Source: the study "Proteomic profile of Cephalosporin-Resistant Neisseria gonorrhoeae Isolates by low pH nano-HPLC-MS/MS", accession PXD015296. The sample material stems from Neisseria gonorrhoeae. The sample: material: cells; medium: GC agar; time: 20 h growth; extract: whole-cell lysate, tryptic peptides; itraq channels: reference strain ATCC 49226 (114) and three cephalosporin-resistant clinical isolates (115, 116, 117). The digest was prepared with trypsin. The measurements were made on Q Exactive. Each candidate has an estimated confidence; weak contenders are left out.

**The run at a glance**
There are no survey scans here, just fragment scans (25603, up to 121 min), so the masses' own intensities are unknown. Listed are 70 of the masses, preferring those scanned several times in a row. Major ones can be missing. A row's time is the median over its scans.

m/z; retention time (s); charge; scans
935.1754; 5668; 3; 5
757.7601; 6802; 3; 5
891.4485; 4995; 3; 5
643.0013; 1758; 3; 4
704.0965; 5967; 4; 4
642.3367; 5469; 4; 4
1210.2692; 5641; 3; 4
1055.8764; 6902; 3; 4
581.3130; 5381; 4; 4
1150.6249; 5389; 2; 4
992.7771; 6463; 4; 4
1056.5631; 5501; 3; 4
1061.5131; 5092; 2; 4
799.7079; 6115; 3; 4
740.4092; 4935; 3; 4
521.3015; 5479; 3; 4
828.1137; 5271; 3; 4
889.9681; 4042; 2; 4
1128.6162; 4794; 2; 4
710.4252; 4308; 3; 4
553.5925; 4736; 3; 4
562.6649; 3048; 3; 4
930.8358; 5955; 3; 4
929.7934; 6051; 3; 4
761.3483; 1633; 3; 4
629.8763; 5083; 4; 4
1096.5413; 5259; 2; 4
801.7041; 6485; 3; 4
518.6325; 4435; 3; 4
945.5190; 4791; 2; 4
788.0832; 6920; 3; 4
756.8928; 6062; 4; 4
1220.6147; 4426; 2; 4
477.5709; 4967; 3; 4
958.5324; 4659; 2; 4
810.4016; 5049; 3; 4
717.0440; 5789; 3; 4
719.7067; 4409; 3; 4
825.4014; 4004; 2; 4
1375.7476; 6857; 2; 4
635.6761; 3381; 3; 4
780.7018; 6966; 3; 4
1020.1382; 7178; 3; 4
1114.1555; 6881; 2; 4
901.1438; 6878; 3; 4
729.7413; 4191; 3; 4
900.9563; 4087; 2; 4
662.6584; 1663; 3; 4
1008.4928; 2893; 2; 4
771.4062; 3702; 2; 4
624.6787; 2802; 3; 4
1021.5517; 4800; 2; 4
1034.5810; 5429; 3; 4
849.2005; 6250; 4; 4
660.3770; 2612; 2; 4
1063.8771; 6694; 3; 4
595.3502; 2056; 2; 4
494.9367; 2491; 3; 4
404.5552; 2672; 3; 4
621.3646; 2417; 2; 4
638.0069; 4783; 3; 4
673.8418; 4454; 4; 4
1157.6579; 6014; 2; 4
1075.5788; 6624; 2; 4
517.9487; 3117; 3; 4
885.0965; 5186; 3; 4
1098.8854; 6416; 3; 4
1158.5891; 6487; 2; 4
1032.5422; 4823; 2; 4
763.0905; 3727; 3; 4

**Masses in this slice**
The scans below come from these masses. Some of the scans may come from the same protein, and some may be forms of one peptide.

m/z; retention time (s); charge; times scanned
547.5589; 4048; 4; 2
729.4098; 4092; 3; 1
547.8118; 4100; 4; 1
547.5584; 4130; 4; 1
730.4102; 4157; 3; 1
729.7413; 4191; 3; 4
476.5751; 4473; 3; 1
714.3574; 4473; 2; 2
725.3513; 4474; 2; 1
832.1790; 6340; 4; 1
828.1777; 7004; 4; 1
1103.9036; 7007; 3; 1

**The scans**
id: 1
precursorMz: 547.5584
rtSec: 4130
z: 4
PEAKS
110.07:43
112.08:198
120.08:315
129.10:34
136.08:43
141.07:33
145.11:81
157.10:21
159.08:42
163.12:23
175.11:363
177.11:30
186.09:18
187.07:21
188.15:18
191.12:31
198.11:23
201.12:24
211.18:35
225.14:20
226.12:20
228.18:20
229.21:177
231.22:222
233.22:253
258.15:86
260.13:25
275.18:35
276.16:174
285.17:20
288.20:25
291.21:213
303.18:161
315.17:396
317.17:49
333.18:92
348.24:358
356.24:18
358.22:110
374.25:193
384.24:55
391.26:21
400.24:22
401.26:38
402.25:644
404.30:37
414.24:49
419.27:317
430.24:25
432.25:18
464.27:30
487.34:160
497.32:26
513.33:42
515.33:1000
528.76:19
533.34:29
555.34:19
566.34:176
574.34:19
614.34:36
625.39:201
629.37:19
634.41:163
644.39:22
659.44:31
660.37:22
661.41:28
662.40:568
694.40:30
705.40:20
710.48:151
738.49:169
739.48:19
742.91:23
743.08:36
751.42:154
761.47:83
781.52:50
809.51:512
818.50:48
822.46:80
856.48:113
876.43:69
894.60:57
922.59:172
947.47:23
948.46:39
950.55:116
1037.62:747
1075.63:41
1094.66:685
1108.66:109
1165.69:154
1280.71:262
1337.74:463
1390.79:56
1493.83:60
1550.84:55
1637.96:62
Fragment assignments:
b8	1037.62
y3-NH3	402.25
b6	809.51
b12	1337.74
y2	348.24
y3	419.27
imm F	120.08
b11	1280.71
y1	291.21
b4	625.39
y4	566.34
b7	922.59
y7	751.42
b10	1165.69
b9	1108.66
intact tag	145.11
b14	1493.83
a7	894.60
b15	1550.84
a6	781.52
int(DA-CO)	159.08
y3-H2O	401.26
int(GV-CO)	129.10
y6	694.40
b12-H2O^2+	660.37
int(GV)	157.10
int(DA)	187.07
b10-H2O^2+	574.34
int(GGA)	186.09
Candidate peptides:
1. [+144.1021]-RPINIAIDAGN[+0.9840]GVGGAFAGK[+144.1021] (prob. 0.98)
Source protein: Phosphoglucomutase (pgm, P40390)

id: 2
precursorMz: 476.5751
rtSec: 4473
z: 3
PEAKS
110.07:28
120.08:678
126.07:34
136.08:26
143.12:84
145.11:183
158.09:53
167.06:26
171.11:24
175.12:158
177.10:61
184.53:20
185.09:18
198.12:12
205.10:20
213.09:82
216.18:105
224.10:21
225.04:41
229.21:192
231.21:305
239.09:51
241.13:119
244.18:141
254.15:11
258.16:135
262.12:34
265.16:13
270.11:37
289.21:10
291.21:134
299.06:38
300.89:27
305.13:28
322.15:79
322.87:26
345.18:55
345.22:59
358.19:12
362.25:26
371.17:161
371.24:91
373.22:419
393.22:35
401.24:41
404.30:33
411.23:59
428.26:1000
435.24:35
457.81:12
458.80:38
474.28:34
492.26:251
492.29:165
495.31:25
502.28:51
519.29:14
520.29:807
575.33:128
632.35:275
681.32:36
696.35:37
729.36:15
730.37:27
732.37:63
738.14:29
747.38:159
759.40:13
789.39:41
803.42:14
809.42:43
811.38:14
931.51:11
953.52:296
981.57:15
Fragment assignments:
y4-CH4SO	428.26
b3	520.29
imm F	120.08
b2	373.22
y6-CH4SO	632.35
y4	492.26
intact tag	145.11
a3	492.29
y7-CH4SO	747.38
y1	175.12
b1	244.18
y2-CH4SO	258.16
y5-CH4SO	575.33
a1	216.18
y3-CH4SO	371.24
int(GL-CO)	143.12
int(PD)	213.09
y2	322.15
b5	732.37
int(GF-CO)	177.10
y1-NH3	158.09
b3-H2O	502.28
b6	789.39
y6	696.35
int(PDG)	270.11
y3	435.24
int(GFG)	262.12
y2-NH3	305.13
int(GL)	171.11
int(GF)	205.10
int(PD-CO)	185.09
y7	811.38
Candidate peptides:
1. [+144.1021]-VEFPDGFGLM[+15.9949]R (prob. 0.99)
Source protein: Phosphoglucomutase (pgm, P40390)

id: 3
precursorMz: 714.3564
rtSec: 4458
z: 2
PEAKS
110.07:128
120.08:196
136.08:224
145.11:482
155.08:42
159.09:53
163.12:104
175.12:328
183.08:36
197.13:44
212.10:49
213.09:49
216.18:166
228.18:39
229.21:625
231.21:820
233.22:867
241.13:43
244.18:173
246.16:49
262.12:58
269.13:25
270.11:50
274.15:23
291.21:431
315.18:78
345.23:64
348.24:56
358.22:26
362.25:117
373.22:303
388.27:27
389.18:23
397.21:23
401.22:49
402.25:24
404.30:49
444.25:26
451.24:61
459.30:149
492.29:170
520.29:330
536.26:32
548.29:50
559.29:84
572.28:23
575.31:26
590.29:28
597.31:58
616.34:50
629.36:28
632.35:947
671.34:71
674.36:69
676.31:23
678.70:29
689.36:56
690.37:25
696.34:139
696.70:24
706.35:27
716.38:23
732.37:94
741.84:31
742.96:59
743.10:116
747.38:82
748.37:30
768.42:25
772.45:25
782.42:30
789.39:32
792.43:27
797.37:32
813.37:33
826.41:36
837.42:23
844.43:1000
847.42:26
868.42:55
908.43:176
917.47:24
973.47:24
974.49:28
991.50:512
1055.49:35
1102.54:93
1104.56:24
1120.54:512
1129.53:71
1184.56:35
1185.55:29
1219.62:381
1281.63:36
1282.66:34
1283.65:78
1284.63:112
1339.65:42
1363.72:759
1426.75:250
The same neutral mass as scan 2, in a different charge state and at about the same time. The peaks in common include scan 2's b1, b2, b3, b5, b6, y1 and y6.
Fragment assignments:
y8-CH4SO	844.43
y6-CH4SO	632.35
y9-CH4SO	991.50
y10-CH4SO	1120.54
intact tag	145.11
b3	520.29
y1	175.12
b2	373.22
imm F	120.08
y8	908.43
b1	244.18
a3	492.29
a1	216.18
y6	696.34
b5	732.37
y7-CH4SO	747.38
a2	345.23
y9	1055.49
b6	789.39
Candidate peptides:
1. [+144.1021]-VEFPDGFGLM[+15.9949]R (prob. 0.99)
Source protein: Phosphoglucomutase (pgm, P40390)

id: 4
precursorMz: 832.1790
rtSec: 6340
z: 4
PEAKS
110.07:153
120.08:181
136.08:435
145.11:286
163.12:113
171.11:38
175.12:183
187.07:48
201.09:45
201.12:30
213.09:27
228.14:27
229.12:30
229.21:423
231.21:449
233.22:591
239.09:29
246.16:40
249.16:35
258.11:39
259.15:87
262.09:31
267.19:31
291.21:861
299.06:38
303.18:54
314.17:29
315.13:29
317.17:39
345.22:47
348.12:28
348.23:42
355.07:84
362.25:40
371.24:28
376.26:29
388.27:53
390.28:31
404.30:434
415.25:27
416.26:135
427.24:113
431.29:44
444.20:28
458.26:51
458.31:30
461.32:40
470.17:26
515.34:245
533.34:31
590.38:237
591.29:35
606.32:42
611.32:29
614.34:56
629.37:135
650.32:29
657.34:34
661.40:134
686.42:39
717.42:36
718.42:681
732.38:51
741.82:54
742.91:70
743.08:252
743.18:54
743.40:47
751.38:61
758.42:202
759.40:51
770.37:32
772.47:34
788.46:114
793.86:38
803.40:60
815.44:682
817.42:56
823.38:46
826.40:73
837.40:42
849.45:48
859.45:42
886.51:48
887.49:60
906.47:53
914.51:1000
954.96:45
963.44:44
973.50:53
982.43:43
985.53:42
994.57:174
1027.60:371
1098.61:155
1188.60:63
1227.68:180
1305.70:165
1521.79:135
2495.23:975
Fragment assignments:
b8	914.51
y1	291.21
b7	815.44
y6	718.42
imm Y	136.08
y2	404.30
b9	1027.60
intact tag	145.11
b4	515.34
b6	758.42
b11	1227.68
y8	994.57
b10	1098.61
b3	416.26
b5	629.37
y5	661.40
b2	303.18
a3	388.27
a8	886.51
int(EG)	187.07
int(AE)	201.09
int(AGE)	258.11
int(GL)	171.11
int(M[+15.9949]N)	262.09
y3	533.34
int(SL)	201.12
int(GAGE)	315.13
int(LAE)	314.17
int(AEM[+15.9949])	348.12
Candidate peptides:
1. [+144.1021]-ASLVNEGVLAEMAAEM[+15.9949]NVGDGLYLGAGELK[+144.1021] (prob. 0.50)
2. [+144.1021]-ASLVNEGVLAEM[+15.9949]AAEMNVGDGLYLGAGELK[+144.1021] (prob. 0.50)
The site of the modification is ambiguous.
Source protein: Ribonuclease 3 (rnc, Q5F9X7)

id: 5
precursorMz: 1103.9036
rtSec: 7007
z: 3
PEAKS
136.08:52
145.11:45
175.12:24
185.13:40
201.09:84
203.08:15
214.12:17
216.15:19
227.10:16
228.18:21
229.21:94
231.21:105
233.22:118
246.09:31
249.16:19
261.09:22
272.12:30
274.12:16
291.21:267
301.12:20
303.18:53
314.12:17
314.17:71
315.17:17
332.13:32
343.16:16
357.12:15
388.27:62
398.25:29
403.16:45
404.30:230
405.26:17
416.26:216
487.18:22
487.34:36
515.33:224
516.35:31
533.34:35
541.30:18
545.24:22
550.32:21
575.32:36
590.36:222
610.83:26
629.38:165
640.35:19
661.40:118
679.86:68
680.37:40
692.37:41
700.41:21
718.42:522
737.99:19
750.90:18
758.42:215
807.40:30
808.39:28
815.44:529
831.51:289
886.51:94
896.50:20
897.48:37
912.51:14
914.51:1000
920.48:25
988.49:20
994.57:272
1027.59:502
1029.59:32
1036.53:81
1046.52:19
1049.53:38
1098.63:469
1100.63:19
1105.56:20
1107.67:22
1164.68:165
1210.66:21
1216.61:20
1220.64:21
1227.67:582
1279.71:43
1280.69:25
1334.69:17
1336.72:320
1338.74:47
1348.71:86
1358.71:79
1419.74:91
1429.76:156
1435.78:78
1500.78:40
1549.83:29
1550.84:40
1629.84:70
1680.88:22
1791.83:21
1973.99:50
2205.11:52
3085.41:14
Fragment assignments:
b8	914.51
b11	1227.67
b7	815.44
y6	718.42
b9	1027.59
b10	1098.63
y12	1336.72
y7	831.51
y8	994.57
y1	291.21
y2	404.30
b4	515.33
y4	590.36
b3	416.26
b6	758.42
y10	1164.68
b5	629.38
b13	1429.76
y5	661.40
a8	886.51
int(AE)	201.09
b12	1358.71
y13	1435.78
int(LAE)	314.17
b15	1629.84
a3	388.27
b2	303.18
imm Y	136.08
b18	1973.99
int(AEMA)	403.16
y11	1279.71
int(LA)	185.13
b14	1500.78
y14 iso1	1550.84
b8-NH3	897.48
a4	487.34
y3	533.34
int(AEM)	332.13
int(MN)	246.09
int(AAE)	272.12
y14	1549.83
b3-H2O	398.25
y15	1680.88
int(EM)	261.09
y6-H2O	700.41
b8-H2O	896.50
int(NEG)	301.12
y11^2+	640.35
b1	216.15
int(AEM-H2O)	314.12
int(VN)	214.12
int(MAA)	274.12
int(VNE)	343.16
int(MA)	203.08
Candidate peptides:
1. [+144.1021]-ASLVNEGVLAEMAAEMNVGDGLYLGAGELK[+144.1021] (prob. 0.99)
Source protein: Ribonuclease 3 (rnc, Q5F9X7)

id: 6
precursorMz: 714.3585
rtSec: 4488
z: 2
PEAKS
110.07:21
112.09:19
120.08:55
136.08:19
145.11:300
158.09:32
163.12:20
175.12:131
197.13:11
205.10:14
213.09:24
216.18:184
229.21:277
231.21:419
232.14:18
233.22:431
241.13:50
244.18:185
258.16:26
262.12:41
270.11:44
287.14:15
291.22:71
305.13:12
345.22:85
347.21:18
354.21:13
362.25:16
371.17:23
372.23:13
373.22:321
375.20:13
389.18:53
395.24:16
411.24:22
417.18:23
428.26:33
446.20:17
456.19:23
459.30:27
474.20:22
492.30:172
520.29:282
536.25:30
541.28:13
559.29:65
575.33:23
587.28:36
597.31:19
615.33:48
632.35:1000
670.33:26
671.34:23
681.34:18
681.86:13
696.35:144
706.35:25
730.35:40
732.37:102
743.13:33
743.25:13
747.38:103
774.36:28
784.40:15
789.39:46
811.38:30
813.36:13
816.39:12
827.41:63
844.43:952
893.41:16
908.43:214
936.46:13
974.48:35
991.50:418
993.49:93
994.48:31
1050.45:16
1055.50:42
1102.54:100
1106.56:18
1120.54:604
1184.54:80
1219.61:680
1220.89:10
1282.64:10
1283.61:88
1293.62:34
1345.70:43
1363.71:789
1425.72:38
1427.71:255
The same neutral mass as scan 2, at another charge and at about the same time. Shared peaks include that scan's b1, b2, b3, b5, b6, y1, y6 and y7.
Fragment assignments:
y6-CH4SO	632.35
y8-CH4SO	844.43
y10-CH4SO	1120.54
y9-CH4SO	991.50
b2	373.22
intact tag	145.11
b3	520.29
precursor	1427.71
y8	908.43
b1	244.18
a1	216.18
a3	492.30
y6	696.35
y1	175.12
y7-CH4SO	747.38
b5	732.37
a2	345.22
y10	1184.54
imm F	120.08
b6	789.39
int(PDG)	270.11
y9	1055.50
int(GFG)	262.12
int(PDGFGL)	587.28
y4-CH4SO	428.26
y1-NH3	158.09
y7	811.38
y2-CH4SO	258.16
y5-CH4SO	575.33
int(FPDG)	417.18
int(PDGFG)	474.20
imm R-NH3	112.09
b9	1106.56
y8-NH3^2+	446.20
int(GFGL)	375.20
b7	936.46
y2-NH3	305.13
Candidate peptides:
1. [+144.1021]-VEFPDGFGLM[+15.9949]R (prob. 0.99)
Source protein: Phosphoglucomutase (pgm, P40390)

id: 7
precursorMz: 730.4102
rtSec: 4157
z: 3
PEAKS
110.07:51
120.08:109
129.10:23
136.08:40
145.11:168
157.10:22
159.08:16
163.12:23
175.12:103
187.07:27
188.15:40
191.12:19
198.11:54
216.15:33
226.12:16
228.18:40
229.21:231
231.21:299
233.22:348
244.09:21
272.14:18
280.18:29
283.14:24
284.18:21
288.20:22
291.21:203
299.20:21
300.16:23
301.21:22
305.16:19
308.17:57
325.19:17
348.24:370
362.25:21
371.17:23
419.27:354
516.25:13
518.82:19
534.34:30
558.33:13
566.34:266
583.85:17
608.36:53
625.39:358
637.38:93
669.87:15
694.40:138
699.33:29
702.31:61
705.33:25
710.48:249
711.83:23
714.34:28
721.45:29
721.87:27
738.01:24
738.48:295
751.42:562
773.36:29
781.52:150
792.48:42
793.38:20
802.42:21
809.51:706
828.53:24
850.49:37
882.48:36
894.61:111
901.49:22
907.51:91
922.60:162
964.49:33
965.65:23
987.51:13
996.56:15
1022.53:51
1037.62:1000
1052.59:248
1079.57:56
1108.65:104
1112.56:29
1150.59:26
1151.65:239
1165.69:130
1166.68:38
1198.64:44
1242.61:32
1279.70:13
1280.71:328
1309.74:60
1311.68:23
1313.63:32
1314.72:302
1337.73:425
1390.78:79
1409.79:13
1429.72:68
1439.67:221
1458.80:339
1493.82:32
Fragment assignments:
b8	1037.62
b6	809.51
y7	751.42
b12	1337.73
y2	348.24
b4	625.39
y3	419.27
b11	1280.71
b5	738.48
y4	566.34
a5	710.48
y1	291.21
intact tag	145.11
b7	922.60
a6	781.52
y6	694.40
b10	1165.69
imm F	120.08
b9	1108.65
y5	637.38
y9	907.51
a12	1309.74
y11	1079.57
b4-NH3	608.36
y10	1022.53
b6-NH3	792.48
y8	850.49
b14	1493.82
b5-NH3	721.45
int(DA)	187.07
y12	1150.59
int(GV-CO)	129.10
int(AID)	300.16
int(GV)	157.10
b1	301.21
int(DAG)	244.09
int(PIN)	325.19
int(DA-CO)	159.08
Candidate peptides:
1. [+144.1021]-RPINIAIDAGN[+0.9840]GVGGAFAGK[+144.1021] via the M+2 peak (prob. 0.90)
Source protein: Phosphoglucomutase (pgm, P40390)

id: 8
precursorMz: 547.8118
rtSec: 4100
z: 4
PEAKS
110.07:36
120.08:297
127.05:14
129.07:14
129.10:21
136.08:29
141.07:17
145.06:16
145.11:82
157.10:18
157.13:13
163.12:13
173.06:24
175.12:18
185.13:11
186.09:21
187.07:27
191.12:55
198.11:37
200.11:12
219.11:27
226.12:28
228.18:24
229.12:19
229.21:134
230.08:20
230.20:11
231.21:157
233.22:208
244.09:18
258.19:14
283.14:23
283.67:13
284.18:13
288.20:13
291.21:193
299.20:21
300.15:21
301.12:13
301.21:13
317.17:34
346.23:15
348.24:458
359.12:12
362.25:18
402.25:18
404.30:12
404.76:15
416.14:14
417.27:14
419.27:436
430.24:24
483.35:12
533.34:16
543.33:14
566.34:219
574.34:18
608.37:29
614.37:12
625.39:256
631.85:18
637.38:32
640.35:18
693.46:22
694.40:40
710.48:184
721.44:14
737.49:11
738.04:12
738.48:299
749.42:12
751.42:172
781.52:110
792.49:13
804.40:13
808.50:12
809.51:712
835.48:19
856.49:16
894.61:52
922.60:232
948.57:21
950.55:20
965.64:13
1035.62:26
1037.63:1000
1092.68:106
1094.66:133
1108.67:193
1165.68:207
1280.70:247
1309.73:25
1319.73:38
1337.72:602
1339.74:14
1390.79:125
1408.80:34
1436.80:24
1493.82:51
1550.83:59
Fragment assignments:
b8	1037.63
b6	809.51
b12	1337.72
y2	348.24
y3	419.27
b5	738.48
imm F	120.08
b4	625.39
b11	1280.70
b7	922.60
y4	566.34
b10	1165.68
b9	1108.67
y1	291.21
a5	710.48
y7	751.42
a6	781.52
intact tag	145.11
b15	1550.83
int(AF-CO)	191.12
a7	894.61
b14	1493.82
y6	694.40
b12-H2O	1319.73
a13	1408.80
y5	637.38
b4-NH3	608.37
int(DA)	187.07
int(AF)	219.11
a12	1309.73
b13	1436.80
int(GN[+0.9840])	173.06
int(GGA)	186.09
int(AID)	300.15
int(GV-CO)	129.10
int(GN[+0.9840]G)	230.08
int(DAG)	244.09
int(GV)	157.10
b11-H2O^2+	631.85
b10-H2O^2+	574.34
y3-NH3	402.25
int(GN[+0.9840]-CO)	145.06
int(AG)	129.07
b5-NH3	721.44
int(AGN[+0.9840]G)	301.12
y4^2+	283.67
b1	301.21
b6-NH3	792.49
int(IA-CO)	157.13
a3	483.35
int(DAGN[+0.9840])	359.12
int(IA)	185.13
Candidate peptides:
1. [+144.1021]-RPINIAIDAGN[+0.9840]GVGGAFAGK[+144.1021] via the M+1 peak (prob. 0.90)
Source protein: Phosphoglucomutase (pgm, P40390)

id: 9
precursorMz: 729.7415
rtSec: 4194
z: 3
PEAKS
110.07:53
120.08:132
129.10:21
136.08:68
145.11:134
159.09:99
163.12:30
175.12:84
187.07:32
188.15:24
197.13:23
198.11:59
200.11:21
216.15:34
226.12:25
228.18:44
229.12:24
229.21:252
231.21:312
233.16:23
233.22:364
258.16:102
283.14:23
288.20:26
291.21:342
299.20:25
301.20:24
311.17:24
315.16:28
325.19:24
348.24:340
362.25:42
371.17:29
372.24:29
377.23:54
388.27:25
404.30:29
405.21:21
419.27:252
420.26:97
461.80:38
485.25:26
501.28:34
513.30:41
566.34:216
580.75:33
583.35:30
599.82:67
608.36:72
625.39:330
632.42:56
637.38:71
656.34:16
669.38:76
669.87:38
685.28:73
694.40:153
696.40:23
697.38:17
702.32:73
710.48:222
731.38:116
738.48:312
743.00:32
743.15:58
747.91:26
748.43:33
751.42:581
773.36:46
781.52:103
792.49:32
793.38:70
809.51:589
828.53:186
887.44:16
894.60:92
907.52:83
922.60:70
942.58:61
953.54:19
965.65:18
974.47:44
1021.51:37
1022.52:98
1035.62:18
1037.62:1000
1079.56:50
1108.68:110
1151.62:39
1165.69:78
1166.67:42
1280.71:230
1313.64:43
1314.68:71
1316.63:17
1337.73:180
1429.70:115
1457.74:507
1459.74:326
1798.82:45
The same neutral mass as scan 1, in a different charge state. The peaks in common include scan 1's b11, b12, y1, y2, y3, y4, y6 and y7.
Fragment assignments:
b8	1037.62
b6	809.51
y7	751.42
y1	291.21
y2	348.24
b4	625.39
b5	738.48
y3	419.27
b11	1280.71
a5	710.48
y4	566.34
b12	1337.73
y6	694.40
intact tag	145.11
imm F	120.08
b9	1108.68
a6	781.52
a7	894.60
y9	907.52
b10	1165.69
b12^2+	669.38
b4-NH3	608.36
y5	637.38
b7	922.60
y11	1079.56
b7^2+	461.80
int(DA)	187.07
b6-NH3	792.49
b10^2+	583.35
int(ID)	229.12
b1	301.20
int(PIN)	325.19
Candidate peptides:
1. [+144.1021]-RPINIAIDAGN[+0.9840]GVGGAFAGK[+144.1021] (prob. 0.99)
Source protein: Phosphoglucomutase (pgm, P40390)

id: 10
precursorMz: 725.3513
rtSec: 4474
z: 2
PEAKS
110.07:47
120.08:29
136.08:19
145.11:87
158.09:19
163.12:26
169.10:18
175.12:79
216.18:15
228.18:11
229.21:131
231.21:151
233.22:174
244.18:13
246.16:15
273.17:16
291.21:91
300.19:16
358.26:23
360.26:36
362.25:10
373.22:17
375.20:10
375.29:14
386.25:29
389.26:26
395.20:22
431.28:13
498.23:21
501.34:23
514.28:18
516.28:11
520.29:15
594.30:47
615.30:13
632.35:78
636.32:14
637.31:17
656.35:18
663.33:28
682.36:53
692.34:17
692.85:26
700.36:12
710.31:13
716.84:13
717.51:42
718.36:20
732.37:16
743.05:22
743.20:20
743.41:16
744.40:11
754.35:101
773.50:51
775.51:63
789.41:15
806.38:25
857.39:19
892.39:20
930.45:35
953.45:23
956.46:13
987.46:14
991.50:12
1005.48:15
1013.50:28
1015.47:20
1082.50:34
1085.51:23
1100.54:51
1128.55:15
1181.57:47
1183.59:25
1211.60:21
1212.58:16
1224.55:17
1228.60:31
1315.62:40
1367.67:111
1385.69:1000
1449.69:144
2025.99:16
Fragment assignments:
b5	754.35
intact tag	145.11
y1	175.12
y6-CH4SO	632.35
imm F	120.08
b8	1015.47
y1-NH3	158.09
b2	373.22
a1	216.18
b3	520.29
b9	1128.55
b1	244.18
precursor-NH3^2+	716.84
Candidate peptides:
1. [+144.1021]-VEFPDGFGLM[+15.9949]R with a sodium ion in place of a proton (+21.982 Da) (unlocalised) (prob. 0.40)
Source protein: Phosphoglucomutase (pgm, P40390), if the peptide is right

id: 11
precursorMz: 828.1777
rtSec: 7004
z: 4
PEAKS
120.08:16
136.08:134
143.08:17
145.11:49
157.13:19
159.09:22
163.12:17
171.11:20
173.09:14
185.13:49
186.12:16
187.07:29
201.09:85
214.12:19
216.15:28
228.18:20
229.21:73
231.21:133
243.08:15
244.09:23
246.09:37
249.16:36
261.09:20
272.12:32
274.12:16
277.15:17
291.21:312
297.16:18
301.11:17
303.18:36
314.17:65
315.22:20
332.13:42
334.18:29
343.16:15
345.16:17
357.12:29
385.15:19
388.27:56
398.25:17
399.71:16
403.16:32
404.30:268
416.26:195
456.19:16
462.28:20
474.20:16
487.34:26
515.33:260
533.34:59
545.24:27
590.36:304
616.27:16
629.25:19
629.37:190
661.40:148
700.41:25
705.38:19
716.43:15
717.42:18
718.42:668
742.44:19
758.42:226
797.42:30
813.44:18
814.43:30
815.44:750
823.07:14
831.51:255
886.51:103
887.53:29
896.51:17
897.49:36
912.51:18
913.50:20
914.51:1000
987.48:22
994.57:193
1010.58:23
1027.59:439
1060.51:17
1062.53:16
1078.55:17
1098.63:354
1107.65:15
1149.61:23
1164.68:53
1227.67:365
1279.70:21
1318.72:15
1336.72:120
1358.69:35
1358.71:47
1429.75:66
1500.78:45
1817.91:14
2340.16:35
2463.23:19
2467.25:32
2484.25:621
Same neutral mass as scan 5, in a different charge state and at about the same time. Recurring here: that scan's y4, y5, y6, y7, y8, y10, y11 and y12.
Fragment assignments:
b8	914.51
b7	815.44
y6	718.42
b9	1027.59
b11	1227.67
b10	1098.63
y1	291.21
y4	590.36
y2	404.30
b4	515.33
y7	831.51
b6	758.42
b3	416.26
y8	994.57
b5	629.37
y5	661.40
imm Y	136.08
y12	1336.72
a8	886.51
int(AE)	201.09
b13	1429.75
int(LAE)	314.17
y3	533.34
a3	388.27
y10	1164.68
intact tag	145.11
int(LA)	185.13
b12	1358.71
b14	1500.78
int(AEM)	332.13
int(MN)	246.09
int(LY-CO)	249.16
b2	303.18
int(AEMA)	403.16
int(AAE)	272.12
b7-H2O	797.42
int(EG)	187.07
int(GLY)	334.18
b1	216.15
a4	487.34
y6-H2O	700.41
int(NE)	244.09
y11	1279.70
int(GL)	171.11
int(EM)	261.09
int(VN)	214.12
int(LA-CO)	157.13
int(AA)	143.08
int(MNV)	345.16
b3-H2O	398.25
int(LY)	277.15
int(NEG)	301.11
int(VN-CO)	186.12
int(MAA)	274.12
int(EMNV)	474.20
int(EM-H2O)	243.08
y9	1107.65
y12-H2O	1318.72
int(VNE)	343.16
int(AE-CO)	173.09
Candidate peptides:
1. [+144.1021]-ASLVNEGVLAEMAAEMNVGDGLYLGAGELK[+144.1021] (prob. 0.99)
Source protein: Ribonuclease 3 (rnc, Q5F9X7)

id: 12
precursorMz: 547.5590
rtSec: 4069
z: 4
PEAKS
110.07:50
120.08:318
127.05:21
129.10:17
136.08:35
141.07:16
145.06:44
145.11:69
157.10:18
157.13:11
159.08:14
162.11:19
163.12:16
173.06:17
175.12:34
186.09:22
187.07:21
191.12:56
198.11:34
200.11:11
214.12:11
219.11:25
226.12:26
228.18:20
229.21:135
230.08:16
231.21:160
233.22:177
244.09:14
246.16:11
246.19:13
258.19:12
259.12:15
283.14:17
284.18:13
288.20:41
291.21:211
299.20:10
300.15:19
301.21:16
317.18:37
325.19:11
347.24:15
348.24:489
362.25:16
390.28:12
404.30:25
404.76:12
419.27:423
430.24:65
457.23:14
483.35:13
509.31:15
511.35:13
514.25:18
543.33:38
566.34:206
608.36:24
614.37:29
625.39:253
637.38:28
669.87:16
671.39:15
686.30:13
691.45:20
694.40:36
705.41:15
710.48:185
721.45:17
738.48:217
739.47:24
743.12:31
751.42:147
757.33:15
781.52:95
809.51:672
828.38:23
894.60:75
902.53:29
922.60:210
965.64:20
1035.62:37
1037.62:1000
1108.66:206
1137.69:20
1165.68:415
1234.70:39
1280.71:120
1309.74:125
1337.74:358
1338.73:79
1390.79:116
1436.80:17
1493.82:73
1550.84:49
The same precursor as scan 1. Recurring here: that scan's b14, b15, y1, y2, y3, y4, y6 and y7.
Fragment assignments:
b8	1037.62
b6	809.51
y2	348.24
y3	419.27
b10	1165.68
b12	1337.74
imm F	120.08
b4	625.39
b5	738.48
y1	291.21
b7	922.60
y4	566.34
b9	1108.66
a5	710.48
y7	751.42
a12	1309.74
b11	1280.71
a6	781.52
a7	894.60
b14	1493.82
intact tag	145.11
int(AF-CO)	191.12
b15	1550.84
int(GN[+0.9840]-CO)	145.06
y6	694.40
y5	637.38
int(AF)	219.11
b4-NH3	608.36
int(GGA)	186.09
int(DA)	187.07
a10	1137.69
int(AID)	300.15
int(GV)	157.10
b5-NH3	721.45
b13	1436.80
int(GV-CO)	129.10
int(GN[+0.9840])	173.06
int(GN[+0.9840]G)	230.08
int(PINIA)	509.31
int(DA-CO)	159.08
int(DAG)	244.09
a3	483.35
b3	511.35
int(PIN)	325.19
int(GVG)	214.12
Candidate peptides:
1. [+144.1021]-RPINIAIDAGN[+0.9840]GVGGAFAGK[+144.1021] (prob. 0.98)
Source protein: Phosphoglucomutase (pgm, P40390)

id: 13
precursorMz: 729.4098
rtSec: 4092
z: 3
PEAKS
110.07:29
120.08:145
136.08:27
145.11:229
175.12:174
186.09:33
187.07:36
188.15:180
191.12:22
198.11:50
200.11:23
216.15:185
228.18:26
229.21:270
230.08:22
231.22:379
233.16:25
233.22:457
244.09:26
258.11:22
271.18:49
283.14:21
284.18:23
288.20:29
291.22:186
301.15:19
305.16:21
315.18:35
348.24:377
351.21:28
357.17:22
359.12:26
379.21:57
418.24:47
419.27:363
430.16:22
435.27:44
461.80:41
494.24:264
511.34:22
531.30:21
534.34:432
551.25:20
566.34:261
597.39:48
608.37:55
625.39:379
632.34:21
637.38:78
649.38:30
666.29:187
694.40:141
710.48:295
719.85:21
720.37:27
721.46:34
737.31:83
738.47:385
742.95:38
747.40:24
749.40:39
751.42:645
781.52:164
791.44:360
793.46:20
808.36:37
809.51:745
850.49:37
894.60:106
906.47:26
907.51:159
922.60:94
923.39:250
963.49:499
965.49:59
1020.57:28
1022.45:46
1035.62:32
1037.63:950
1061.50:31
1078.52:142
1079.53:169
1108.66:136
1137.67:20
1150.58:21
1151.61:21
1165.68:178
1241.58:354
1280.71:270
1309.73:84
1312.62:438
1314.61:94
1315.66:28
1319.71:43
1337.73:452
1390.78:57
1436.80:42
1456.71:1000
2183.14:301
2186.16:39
Against scan 9, this peptide measures about 1.00 Da lighter. Shared peaks include that scan's y1, y2, y3, y4, y5, y6, y7 and y9.
Fragment assignments:
b8	1037.63
b6	809.51
y7	751.42
b5	738.47
b4	625.39
y2	348.24
y3	419.27
a5	710.48
y4	566.34
intact tag	145.11
y1	291.22
b10	1165.68
a6	781.52
y9	907.51
imm F	120.08
y6	694.40
b9	1108.66
a7	894.60
b7	922.60
y5	637.38
b4-NH3	608.37
a4	597.39
b7^2+	461.80
y8	850.49
b5-NH3	721.46
int(GGA)	186.09
int(DAG)	244.09
b3	511.34
Candidate peptides:
1. [+144.1021]-RPINIAIDAGNGVGGAFAGK[+144.1021] (prob. 0.90)
Source protein: Phosphoglucomutase (pgm, P40390)

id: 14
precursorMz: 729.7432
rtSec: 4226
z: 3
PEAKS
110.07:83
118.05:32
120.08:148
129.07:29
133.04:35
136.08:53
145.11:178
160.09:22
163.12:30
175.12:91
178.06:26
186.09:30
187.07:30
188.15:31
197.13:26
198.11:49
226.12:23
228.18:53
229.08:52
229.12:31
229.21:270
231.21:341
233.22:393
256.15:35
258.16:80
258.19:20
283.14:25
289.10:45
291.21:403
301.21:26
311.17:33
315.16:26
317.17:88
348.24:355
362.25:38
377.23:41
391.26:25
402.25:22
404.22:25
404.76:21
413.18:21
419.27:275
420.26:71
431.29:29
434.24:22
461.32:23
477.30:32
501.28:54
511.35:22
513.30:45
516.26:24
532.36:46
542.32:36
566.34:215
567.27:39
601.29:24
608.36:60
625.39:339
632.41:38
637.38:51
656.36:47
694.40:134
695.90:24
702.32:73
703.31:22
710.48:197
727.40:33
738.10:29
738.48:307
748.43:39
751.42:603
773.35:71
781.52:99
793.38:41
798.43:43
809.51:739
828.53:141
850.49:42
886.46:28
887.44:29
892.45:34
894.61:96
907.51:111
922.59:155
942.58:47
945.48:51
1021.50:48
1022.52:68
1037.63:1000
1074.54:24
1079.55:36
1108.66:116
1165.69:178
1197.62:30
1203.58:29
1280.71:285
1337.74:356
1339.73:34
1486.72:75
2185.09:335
Same neutral mass as scan 12, at another charge, but 3 min later. Shared peaks include scan 12's b12, y1, y2, y3, y4, y5, y6 and y7.
Fragment assignments:
b8	1037.63
b6	809.51
y7	751.42
y1	291.21
b12	1337.74
y2	348.24
b4	625.39
b5	738.48
b11	1280.71
y3	419.27
y4	566.34
a5	710.48
b10	1165.69
intact tag	145.11
b7	922.59
imm F	120.08
y6	694.40
b9	1108.66
y9	907.51
a7	894.61
b4-NH3	608.36
y5	637.38
y8	850.49
y11	1079.55
int(ID)	229.12
int(GGA)	186.09
int(DA)	187.07
int(AG)	129.07
b1	301.21
y3-NH3	402.25
b3	511.35
Candidate peptides:
1. [+144.1021]-RPINIAIDAGN[+0.9840]GVGGAFAGK[+144.1021] (prob. 0.99)
Source protein: Phosphoglucomutase (pgm, P40390)

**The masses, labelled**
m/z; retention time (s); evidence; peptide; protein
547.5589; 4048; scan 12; [+144.1021]-RPINIAIDAGN[+0.9840]GVGGAFAGK[+144.1021]; pgm
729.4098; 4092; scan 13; [+144.1021]-RPINIAIDAGNGVGGAFAGK[+144.1021]; pgm
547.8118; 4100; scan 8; [+144.1021]-RPINIAIDAGN[+0.9840]GVGGAFAGK[+144.1021] via the M+1 peak; pgm
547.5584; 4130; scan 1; [+144.1021]-RPINIAIDAGN[+0.9840]GVGGAFAGK[+144.1021]; pgm
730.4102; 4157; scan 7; [+144.1021]-RPINIAIDAGN[+0.9840]GVGGAFAGK[+144.1021] via the M+2 peak; pgm
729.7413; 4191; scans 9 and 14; [+144.1021]-RPINIAIDAGN[+0.9840]GVGGAFAGK[+144.1021]; pgm
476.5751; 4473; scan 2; [+144.1021]-VEFPDGFGLM[+15.9949]R; pgm
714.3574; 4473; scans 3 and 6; [+144.1021]-VEFPDGFGLM[+15.9949]R; pgm
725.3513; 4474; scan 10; [+144.1021]-VEFPDGFGLM[+15.9949]R with a sodium ion in place of a proton (+21.982 Da) (unlocalised) (only a guess); pgm, if the peptide is right
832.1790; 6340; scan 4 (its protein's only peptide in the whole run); [+144.1021]-ASLVNEGVLAEMAAEM[+15.9949]NVGDGLYLGAGELK[+144.1021] (site uncertain); rnc (rests on one peptide)
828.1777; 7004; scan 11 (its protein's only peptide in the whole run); [+144.1021]-ASLVNEGVLAEMAAEMNVGDGLYLGAGELK[+144.1021]; rnc (rests on one peptide)
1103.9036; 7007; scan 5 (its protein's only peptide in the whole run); [+144.1021]-ASLVNEGVLAEMAAEMNVGDGLYLGAGELK[+144.1021]; rnc (rests on one peptide)

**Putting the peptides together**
- Scans 1, 2, 3, 6, 7, 8, 9, 12, 13 and 14: 2 peptides of Phosphoglucomutase (pgm, P40390). These scans cover residues 168-187 and 409-419 of its 460 residues. Scan 10 may belong here too.